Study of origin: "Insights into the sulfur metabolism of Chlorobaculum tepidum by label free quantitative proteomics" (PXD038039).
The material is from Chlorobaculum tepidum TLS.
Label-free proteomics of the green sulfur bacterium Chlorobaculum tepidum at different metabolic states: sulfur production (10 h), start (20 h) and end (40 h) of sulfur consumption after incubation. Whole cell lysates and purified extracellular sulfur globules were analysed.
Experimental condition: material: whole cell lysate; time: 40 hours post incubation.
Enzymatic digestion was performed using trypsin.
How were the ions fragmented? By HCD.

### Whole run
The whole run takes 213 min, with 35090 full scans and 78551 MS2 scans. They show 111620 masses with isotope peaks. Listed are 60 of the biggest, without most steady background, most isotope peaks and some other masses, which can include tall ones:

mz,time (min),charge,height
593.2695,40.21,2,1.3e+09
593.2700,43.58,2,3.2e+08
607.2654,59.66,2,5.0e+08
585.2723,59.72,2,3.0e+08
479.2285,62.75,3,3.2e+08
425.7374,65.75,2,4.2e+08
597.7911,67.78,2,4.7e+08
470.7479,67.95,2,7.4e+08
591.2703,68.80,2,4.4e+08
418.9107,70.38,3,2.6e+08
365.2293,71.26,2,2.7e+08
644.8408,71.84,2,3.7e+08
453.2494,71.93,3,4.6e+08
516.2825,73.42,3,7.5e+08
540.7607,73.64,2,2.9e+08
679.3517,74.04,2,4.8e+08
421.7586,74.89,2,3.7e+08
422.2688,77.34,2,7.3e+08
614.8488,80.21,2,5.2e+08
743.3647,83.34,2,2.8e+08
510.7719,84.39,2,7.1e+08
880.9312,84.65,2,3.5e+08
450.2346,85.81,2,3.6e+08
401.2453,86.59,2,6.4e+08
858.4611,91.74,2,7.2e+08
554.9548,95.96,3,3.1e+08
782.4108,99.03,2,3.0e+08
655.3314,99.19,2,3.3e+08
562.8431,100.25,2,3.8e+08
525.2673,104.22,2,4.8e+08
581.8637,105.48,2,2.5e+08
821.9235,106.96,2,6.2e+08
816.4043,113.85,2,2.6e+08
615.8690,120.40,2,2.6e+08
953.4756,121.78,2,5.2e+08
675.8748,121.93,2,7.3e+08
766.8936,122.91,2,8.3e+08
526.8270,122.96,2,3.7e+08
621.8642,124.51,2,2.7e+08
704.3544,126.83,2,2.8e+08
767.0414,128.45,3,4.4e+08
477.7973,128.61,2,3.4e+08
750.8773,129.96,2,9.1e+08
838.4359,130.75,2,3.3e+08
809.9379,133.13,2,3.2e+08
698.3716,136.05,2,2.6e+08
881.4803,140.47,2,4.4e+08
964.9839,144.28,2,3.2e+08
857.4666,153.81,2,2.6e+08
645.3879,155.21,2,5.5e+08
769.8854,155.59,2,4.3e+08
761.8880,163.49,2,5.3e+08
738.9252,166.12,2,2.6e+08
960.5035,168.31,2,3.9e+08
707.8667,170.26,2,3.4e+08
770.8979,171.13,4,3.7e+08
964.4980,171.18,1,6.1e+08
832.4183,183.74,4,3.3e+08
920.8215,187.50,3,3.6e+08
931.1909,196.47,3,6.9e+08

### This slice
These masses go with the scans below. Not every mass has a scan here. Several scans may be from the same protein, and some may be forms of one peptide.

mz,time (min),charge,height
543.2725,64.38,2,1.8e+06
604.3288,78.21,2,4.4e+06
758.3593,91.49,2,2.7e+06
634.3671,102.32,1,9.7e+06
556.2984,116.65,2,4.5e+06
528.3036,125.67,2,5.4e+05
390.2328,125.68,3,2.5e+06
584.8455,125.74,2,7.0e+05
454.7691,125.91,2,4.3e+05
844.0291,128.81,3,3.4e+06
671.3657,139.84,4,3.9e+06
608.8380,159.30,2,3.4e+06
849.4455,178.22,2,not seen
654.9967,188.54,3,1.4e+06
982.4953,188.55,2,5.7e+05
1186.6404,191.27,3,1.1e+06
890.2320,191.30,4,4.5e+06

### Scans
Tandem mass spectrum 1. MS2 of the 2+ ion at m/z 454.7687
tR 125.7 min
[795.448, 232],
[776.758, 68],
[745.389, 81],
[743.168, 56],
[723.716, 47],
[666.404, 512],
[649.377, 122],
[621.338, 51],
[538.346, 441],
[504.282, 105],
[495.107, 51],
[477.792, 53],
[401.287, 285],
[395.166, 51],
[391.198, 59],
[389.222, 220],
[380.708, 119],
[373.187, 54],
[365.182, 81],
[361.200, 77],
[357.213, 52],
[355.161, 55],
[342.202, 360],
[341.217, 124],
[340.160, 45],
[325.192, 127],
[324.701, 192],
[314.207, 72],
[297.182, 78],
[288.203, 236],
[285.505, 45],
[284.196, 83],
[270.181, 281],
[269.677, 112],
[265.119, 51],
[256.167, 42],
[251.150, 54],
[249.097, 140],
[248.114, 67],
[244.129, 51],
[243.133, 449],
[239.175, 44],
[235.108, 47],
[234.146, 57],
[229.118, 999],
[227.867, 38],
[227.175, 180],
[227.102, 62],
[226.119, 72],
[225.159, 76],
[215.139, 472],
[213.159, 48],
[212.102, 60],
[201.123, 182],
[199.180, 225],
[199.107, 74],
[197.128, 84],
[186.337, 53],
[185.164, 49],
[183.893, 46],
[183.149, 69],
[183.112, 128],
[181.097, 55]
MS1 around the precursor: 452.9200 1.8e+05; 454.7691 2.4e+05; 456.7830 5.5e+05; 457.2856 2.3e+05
ID: LEQHILR
Chance of being right: 98%
Peak identities:
y2 288.203
y3 401.287
y4 538.346
y4^2+ 269.677
y5 666.404
y6 795.448
b2 243.133
b5 621.338
y5-NH3 649.377
y5-NH3^2+ 325.192
y6-H2O^2+ 389.222
a2 215.139
internal EQH 395.166

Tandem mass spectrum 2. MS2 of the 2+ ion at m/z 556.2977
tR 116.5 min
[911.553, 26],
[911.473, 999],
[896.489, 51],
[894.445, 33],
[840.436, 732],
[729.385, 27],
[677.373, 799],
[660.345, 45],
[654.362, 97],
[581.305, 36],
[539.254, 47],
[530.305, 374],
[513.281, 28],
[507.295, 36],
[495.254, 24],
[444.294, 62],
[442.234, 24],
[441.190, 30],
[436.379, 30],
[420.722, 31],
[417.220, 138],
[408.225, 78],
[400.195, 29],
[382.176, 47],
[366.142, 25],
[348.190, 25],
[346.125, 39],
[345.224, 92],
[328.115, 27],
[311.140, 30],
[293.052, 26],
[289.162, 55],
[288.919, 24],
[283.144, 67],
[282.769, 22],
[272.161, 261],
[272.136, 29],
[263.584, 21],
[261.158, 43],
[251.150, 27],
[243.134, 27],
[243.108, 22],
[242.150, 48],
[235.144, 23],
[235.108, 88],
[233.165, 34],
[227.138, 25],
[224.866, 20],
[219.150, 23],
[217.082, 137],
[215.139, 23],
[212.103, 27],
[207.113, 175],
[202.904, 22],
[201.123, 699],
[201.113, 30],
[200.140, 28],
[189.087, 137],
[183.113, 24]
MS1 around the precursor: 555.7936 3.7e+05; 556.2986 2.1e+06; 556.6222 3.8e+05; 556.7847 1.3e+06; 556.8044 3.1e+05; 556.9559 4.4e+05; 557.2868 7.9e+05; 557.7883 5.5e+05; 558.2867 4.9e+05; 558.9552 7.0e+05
ID: SLAYFLQNR
Chance of being right: 99%
Peak identities:
y2 289.162
y3 417.220
y4 530.305
y5 677.373
y6 840.436
y6^2+ 420.722
y7 911.473
b2 201.123
b3 272.161
y2-NH3 272.136
y3-NH3 400.195
y4-NH3 513.281
y5-NH3 660.345
y7-NH3 894.445
b2-H2O 183.113
internal AY-CO 207.113
internal AY 235.108
internal LQ 242.150
internal QN 243.108
internal YF-CO 283.144
internal YF 311.140
internal LAY 348.190
internal AYF 382.176
Probable co-eluting peptide: SEELFVFNK (2+), giving b2 217.082, y2 261.158, b3 346.125, y3 408.225, y4 507.295, y5 654.362, y7 896.489

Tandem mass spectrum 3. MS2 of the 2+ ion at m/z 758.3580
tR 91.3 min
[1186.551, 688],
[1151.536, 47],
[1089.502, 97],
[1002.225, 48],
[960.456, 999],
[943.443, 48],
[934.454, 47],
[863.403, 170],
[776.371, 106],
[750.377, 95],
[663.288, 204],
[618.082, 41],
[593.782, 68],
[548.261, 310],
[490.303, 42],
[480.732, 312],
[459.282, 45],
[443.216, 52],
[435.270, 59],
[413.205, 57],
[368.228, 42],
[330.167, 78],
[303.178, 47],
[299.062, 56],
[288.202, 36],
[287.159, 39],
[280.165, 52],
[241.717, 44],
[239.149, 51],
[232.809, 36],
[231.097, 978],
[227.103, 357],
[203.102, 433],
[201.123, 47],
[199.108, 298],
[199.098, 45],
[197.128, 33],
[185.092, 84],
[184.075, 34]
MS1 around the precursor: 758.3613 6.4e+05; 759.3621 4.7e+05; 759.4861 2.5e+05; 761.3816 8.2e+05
ID: TEVPEPSLDMNQR
Chance of being right: 99%
Peak identities:
y2 303.178
y4 548.261
y5 663.288
y6 776.371
y7 863.403
y8 960.456
y8^2+ 480.732
y9 1089.502
y10 1186.551
y10^2+ 593.782
b2 231.097
b3 330.167
a2 203.102
internal PS 185.092
internal VP 197.128
internal PE-CO 199.108
internal SL 201.123
internal PE 227.103
internal PSLD 413.205

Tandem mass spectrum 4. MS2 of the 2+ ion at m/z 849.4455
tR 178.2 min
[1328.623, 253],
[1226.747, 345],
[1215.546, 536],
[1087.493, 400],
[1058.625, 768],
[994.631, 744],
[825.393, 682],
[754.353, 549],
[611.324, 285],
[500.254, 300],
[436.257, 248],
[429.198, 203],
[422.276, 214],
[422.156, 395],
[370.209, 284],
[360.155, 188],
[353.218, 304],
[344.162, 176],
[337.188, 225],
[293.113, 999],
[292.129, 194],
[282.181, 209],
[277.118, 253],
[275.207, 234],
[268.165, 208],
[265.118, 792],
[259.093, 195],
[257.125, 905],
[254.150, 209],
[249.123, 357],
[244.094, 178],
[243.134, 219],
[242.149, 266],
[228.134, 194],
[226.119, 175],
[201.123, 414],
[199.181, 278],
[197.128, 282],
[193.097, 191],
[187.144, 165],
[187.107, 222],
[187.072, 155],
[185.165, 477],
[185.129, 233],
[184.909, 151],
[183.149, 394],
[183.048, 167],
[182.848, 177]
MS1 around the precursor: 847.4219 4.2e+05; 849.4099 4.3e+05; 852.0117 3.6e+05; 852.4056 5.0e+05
ID: YEEFAPALAM[+15.9949]LLSVK
Chance of being right: 60%
Peak identities:
y10 1058.625
b2 293.113
b3 422.156
y10-CH4SO 994.631
a2 265.118

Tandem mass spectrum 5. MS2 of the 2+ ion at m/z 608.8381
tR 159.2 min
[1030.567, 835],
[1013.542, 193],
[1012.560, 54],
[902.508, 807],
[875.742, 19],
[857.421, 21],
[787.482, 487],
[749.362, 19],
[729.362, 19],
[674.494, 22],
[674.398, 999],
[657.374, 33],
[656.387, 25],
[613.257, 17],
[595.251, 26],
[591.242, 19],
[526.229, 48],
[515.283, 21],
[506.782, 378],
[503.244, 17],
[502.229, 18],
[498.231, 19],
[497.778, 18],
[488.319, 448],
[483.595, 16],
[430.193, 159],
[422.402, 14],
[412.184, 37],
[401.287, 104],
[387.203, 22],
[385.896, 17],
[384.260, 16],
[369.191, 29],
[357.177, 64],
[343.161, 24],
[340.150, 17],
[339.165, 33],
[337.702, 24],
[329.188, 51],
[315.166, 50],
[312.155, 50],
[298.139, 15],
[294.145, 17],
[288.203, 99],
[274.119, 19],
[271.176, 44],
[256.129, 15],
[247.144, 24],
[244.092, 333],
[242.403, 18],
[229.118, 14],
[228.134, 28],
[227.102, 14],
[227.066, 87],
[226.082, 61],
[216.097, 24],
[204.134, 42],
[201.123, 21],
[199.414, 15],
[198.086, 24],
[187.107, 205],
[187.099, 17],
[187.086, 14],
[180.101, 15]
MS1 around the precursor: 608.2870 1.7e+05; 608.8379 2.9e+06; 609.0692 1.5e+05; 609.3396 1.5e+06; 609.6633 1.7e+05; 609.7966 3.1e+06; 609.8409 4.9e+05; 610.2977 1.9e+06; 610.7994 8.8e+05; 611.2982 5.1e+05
ID: SVQDIWSLIR
Chance of being right: 99%
Peak identities:
y2 288.203
y3 401.287
y4 488.319
y5 674.398
y5^2+ 337.702
y6 787.482
y7 902.508
y8 1030.567
b2 187.107
b3 315.166
b4 430.193
b6 729.362
y2-NH3 271.176
y3-NH3 384.260
y5-H2O 656.387
y5-NH3 657.374
y5-NH3^2+ 329.188
y8-H2O 1012.560
y8-NH3 1013.542
y8-H2O^2+ 506.782
b3-NH3 298.139
b4-H2O 412.184
internal SL 201.123
internal QD-CO 216.097
internal VQ 228.134
internal DI 229.118
internal QD 244.092
internal WS 274.119
internal VQD 343.161
internal QDI 357.177
internal IWS-H2O 369.191
internal IWS 387.203
internal DIWS 502.229

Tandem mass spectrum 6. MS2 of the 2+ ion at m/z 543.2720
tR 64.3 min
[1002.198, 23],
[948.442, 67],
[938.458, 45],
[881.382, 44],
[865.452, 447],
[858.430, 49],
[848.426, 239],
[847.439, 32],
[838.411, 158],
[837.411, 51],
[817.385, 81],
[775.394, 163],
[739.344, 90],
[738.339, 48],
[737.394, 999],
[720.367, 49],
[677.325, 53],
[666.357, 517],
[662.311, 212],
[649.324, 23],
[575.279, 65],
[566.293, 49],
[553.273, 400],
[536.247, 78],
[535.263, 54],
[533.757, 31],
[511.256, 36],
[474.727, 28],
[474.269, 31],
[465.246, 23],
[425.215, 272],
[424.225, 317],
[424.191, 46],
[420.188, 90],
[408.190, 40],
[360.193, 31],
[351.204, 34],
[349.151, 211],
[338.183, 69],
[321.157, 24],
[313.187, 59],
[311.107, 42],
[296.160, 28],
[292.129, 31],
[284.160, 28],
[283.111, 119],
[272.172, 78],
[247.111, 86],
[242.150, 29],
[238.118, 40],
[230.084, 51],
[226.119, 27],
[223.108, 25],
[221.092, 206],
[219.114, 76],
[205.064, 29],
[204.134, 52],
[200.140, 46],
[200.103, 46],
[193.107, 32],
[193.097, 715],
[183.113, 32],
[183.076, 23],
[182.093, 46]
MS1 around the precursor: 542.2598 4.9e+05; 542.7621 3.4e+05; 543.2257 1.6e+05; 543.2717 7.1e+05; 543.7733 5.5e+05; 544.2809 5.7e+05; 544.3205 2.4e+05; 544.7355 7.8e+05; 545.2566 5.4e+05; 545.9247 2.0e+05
ID: GYQALQSYR
Chance of being right: 99%
Peak identities:
y2 338.183
y3 425.215
y4 553.273
y5 666.357
y6 737.394
y7 865.452
b2 221.092
b3 349.151
b4 420.188
y3-NH3 408.190
y4-H2O 535.263
y4-NH3 536.247
y5-NH3 649.324
y6-NH3 720.367
y6-H2O^2+ 360.193
y7-H2O 847.439
y7-NH3 848.426
y7-H2O^2+ 424.225
a2 193.097
a3 321.157
internal QA 200.103
internal LQ 242.150
internal YQ 292.129
internal QAL 313.187
Probable co-eluting peptide: VM[+15.9949]VGDTGGFGK (2+), giving y2 204.134, b2 247.111, y3 351.204, y5 465.246, y6 566.293, y8 738.339, y9 837.411

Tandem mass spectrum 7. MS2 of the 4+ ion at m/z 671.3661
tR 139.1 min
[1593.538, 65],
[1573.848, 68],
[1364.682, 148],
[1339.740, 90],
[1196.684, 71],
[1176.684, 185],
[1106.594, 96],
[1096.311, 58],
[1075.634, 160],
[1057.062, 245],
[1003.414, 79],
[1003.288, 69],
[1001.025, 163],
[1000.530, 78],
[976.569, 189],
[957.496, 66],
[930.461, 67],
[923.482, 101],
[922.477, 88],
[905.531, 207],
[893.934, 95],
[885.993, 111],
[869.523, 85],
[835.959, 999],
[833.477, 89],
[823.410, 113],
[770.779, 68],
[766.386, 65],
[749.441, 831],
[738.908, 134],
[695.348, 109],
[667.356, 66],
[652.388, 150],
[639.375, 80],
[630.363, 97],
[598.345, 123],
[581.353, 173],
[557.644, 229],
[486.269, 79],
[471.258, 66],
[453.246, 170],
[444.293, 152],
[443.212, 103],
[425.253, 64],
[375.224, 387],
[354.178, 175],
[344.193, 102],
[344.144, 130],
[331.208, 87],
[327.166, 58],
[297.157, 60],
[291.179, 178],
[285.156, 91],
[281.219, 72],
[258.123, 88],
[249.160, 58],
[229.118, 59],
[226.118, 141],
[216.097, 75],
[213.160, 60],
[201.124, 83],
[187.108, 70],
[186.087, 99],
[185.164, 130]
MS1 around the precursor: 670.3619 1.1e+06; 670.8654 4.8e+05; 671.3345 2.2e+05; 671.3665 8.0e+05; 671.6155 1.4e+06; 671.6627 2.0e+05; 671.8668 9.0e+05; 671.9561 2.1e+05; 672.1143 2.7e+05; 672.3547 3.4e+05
ID: VGAGSVVLDDVPPHYTVAGVPAHIVGR
Chance of being right: 99%
Peak identities:
y3 331.208
y4 444.293
y5 581.353
y5^2+ 291.179
y6 652.388
y7 749.441
y7^2+ 375.224
y9 905.531
y10 976.569
y11 1075.634
y12 1176.684
y13 1339.740
y14^2+ 738.908
y15 1573.848
y16^2+ 835.959
y16^3+ 557.644
y19^2+ 1000.530
y19^3+ 667.356
y20^2+ 1057.062
y21^2+ 1106.594
b4 285.156
b6 471.258
b5-H2O 354.178
b6-H2O 453.246
internal VL-CO 185.164
internal GAG 186.087
internal SV 187.108
internal TV 201.124
internal VL 213.160
internal AGS 216.097
internal LD 229.118
internal LDD 344.144
internal VLDD 443.212
internal PPHYTV 695.348
y19^2+ iso1 1001.025

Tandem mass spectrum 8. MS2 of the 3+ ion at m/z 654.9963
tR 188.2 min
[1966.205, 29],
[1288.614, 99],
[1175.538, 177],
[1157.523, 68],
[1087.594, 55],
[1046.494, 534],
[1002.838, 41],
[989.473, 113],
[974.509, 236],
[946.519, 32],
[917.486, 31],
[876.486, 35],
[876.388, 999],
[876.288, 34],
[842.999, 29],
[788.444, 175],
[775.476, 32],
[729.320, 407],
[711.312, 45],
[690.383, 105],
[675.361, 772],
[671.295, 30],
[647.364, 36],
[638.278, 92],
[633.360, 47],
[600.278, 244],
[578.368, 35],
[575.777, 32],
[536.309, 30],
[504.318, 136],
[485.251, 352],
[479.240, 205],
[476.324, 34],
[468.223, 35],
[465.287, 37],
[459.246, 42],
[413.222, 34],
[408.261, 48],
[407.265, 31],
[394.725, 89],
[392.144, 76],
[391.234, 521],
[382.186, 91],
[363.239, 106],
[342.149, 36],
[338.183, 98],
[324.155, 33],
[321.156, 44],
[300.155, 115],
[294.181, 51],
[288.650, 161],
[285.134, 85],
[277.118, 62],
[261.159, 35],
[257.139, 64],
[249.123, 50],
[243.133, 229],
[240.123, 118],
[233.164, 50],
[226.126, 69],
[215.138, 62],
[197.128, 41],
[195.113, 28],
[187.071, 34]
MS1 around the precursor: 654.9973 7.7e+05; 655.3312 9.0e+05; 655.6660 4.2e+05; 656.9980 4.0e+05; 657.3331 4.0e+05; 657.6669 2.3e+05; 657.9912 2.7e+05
ID: HFPPPVLEGIFEDFYR
Chance of being right: 99%
Peak identities:
y2 338.183
y3 485.251
y4 600.278
y5 729.320
y6 876.388
y7 989.473
y8 1046.494
y9 1175.538
y10 1288.614
b2 285.134
b3 382.186
b4 479.240
b4^2+ 240.123
b5^2+ 288.650
b6 675.361
b7 788.444
b7^2+ 394.725
b8 917.486
b8^2+ 459.246
b9 974.509
b10 1087.594
y2-NH3 321.156
y3-NH3 468.223
y5-H2O 711.312
y9-H2O 1157.523
a2 257.139
a6 647.364
a9 946.519
internal EG 187.071
internal PP 195.113
internal PV 197.128
internal LE-CO 215.138
internal IF-CO 233.164
internal LE 243.133
internal FE-CO 249.123
internal IF 261.159
internal FE 277.118
internal PPV 294.181
internal LEG 300.155
internal PPPV 391.234
internal FED 392.144
internal PPVL 407.265
internal PPPVL 504.318
internal PPVLE 536.309
internal PPPVLE 633.360

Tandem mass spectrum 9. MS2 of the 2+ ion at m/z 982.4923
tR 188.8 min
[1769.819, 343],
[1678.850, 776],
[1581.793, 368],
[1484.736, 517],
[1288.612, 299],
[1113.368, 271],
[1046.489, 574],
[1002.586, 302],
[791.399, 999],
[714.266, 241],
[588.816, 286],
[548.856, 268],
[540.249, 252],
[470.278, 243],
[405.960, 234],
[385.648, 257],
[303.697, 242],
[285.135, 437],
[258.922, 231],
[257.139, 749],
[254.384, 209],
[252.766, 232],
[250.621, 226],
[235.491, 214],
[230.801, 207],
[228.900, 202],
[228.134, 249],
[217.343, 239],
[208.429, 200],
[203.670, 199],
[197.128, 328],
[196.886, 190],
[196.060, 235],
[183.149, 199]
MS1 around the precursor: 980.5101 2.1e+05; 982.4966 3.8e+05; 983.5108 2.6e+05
ID: HFPPPVLEGIFEDFYR at M+1
Chance of being right: 90%
Peak identities:
y8 1046.489
y10 1288.612
y12 1484.736
y13 1581.793
y13^2+ 791.399
y14 1678.850
b2 285.135
a2 257.139
internal PV 197.128

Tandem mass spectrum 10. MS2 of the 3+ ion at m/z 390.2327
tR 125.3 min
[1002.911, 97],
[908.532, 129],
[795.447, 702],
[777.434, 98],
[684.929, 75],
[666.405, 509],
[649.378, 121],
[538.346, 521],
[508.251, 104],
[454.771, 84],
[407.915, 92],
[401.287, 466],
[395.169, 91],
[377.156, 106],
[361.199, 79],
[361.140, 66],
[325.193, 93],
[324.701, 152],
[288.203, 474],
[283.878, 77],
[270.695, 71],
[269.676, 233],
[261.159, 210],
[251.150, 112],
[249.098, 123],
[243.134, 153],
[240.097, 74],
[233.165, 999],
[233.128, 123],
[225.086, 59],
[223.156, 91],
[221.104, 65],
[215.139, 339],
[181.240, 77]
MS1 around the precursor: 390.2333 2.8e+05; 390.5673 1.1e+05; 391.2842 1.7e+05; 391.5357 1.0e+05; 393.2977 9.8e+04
Compared with scan 1, this peptide measures about 260.15 Da heavier. The peaks in common include scan 1's y2, y3, y4, y4^2+, y5 and y6.
ID: LFLEQHILR
Chance of being right: 99%
Peak identities:
y2 288.203
y3 401.287
y4 538.346
y4^2+ 269.676
y5 666.405
y6 795.447
y7 908.532
y7^2+ 454.771
b2 261.159
y5-NH3 649.378
y5-NH3^2+ 325.193
y6-H2O 777.434
a2 233.165
internal LE-CO 215.139
internal HI-CO 223.156
internal LE 243.134
internal HI 251.150
internal EQH-H2O 377.156
internal EQH 395.169
internal LEQH 508.251

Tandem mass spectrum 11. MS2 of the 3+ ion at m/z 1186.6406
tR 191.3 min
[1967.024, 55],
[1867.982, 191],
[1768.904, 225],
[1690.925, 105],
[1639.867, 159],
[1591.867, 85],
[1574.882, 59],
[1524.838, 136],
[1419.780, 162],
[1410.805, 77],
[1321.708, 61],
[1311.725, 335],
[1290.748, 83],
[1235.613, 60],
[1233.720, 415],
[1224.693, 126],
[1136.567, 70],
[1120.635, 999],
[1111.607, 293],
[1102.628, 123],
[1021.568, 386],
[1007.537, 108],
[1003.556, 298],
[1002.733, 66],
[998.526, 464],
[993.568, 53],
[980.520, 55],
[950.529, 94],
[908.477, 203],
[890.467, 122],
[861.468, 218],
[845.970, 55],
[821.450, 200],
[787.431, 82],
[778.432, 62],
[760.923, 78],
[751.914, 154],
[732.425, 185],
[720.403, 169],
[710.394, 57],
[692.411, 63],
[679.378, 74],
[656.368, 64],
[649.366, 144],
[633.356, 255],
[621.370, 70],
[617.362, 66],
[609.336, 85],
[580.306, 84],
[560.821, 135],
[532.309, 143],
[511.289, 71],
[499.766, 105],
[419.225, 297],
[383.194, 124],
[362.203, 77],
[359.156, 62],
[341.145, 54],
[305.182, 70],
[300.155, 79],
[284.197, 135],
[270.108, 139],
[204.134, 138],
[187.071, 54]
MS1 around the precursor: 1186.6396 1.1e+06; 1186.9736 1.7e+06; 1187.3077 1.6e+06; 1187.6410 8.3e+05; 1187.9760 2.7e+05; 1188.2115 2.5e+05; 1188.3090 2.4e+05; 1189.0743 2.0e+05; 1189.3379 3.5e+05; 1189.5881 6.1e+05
ID: GILLDHATSLVIGETAVVEDNVSLLHEVTLGGTGK
Chance of being right: 99%
Peak identities:
y2 204.134
y3 305.182
y4 362.203
y5 419.225
y6 532.309
y7 633.356
y8 732.425
y9 861.468
y10 998.526
y10^2+ 499.766
y11 1111.607
y12 1224.693
y13 1311.725
y13^2+ 656.368
y14 1410.805
y15 1524.838
y16 1639.867
y17 1768.904
y18 1867.982
b3 284.197
b6 649.366
b7 720.403
b8 821.450
b9 908.477
b10 1021.568
b10^2+ 511.289
b11 1120.635
b11^2+ 560.821
b12 1233.720
b12^2+ 617.362
b13 1290.748
b14 1419.780
b14^2+ 710.394
b15^2+ 760.923
b16 1591.867
b17 1690.925
b17^2+ 845.970
y10-H2O 980.520
b9-H2O 890.467
b10-H2O 1003.556
b11-H2O 1102.628
b15-H2O^2+ 751.914
b16-H2O^2+ 787.431
a6 621.370
a7 692.411
a10 993.568
internal GE 187.071
internal IGE 300.155
internal GETA 359.156

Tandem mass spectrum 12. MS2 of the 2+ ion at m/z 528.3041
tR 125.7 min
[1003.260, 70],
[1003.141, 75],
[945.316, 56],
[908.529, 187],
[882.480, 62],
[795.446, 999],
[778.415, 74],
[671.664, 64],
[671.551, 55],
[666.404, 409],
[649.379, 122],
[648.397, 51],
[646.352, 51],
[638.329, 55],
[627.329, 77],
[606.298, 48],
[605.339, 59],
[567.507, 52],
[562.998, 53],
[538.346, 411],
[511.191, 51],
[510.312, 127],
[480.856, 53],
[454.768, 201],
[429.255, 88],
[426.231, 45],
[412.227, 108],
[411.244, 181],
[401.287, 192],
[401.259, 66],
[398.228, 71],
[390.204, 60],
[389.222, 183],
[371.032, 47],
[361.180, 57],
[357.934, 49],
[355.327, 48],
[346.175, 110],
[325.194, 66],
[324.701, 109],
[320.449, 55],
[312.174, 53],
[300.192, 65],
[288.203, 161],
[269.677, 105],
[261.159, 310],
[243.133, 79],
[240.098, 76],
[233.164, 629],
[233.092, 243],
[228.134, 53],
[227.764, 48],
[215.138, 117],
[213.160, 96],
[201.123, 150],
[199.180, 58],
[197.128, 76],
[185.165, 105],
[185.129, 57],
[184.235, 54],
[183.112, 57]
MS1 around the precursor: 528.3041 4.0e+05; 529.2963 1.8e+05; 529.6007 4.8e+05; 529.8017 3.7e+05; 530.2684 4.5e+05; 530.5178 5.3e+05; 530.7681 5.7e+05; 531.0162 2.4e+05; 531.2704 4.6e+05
Relative to scan 10, the neutral mass is about 113.08 Da lighter. The two peak together, so the shorter may have broken off the longer in the ion source. Recurring here: that scan's y2, y3, y4, y4^2+, y5, y6, y7 and y7^2+.
ID: FLEQHILR
Chance of being right: 99%
Peak identities:
y2 288.203
y3 401.287
y4 538.346
y4^2+ 269.677
y5 666.404
y6 795.446
y6^2+ 398.228
y7 908.529
y7^2+ 454.768
b2 261.159
b3 390.204
y5-NH3 649.379
y5-NH3^2+ 325.194
y6-NH3 778.415
y6-H2O^2+ 389.222
a2 233.164
internal LE-CO 215.138
internal LE 243.133

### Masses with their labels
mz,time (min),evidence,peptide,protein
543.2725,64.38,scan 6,GYQALQSYR,cysE
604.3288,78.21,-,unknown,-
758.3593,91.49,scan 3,TEVPEPSLDMNQR,cysE
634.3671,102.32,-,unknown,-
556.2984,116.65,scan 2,SLAYFLQNR,cysE
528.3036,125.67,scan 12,FLEQHILR,cysE
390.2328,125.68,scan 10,LFLEQHILR,cysE
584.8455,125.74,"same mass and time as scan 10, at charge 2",LFLEQHILR,cysE
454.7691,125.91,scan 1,LEQHILR,cysE
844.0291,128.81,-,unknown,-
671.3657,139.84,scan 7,VGAGSVVLDDVPPHYTVAGVPAHIVGR,cysE
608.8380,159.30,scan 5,SVQDIWSLIR,cysE
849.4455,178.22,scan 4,YEEFAPALAM[+15.9949]LLSVK (uncertain),"cysE, if the peptide is right"
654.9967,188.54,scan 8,HFPPPVLEGIFEDFYR,cysE
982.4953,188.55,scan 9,HFPPPVLEGIFEDFYR at M+1,cysE
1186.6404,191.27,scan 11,GILLDHATSLVIGETAVVEDNVSLLHEVTLGGTGK,cysE
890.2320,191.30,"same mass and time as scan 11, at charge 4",GILLDHATSLVIGETAVVEDNVSLLHEVTLGGTGK,cysE

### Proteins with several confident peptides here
- Scans 1, 2, 3, 5, 6, 7, 8, 9, 10, 11 and 12: 10 peptides of Serine acetyltransferase (cysE, Q8KCI5). These scans cover residues 2-11, 26-34, 54-69, 104-112, 124-132, 150-184 and 217-256 of its 273 residues. Scan 4 may belong here too.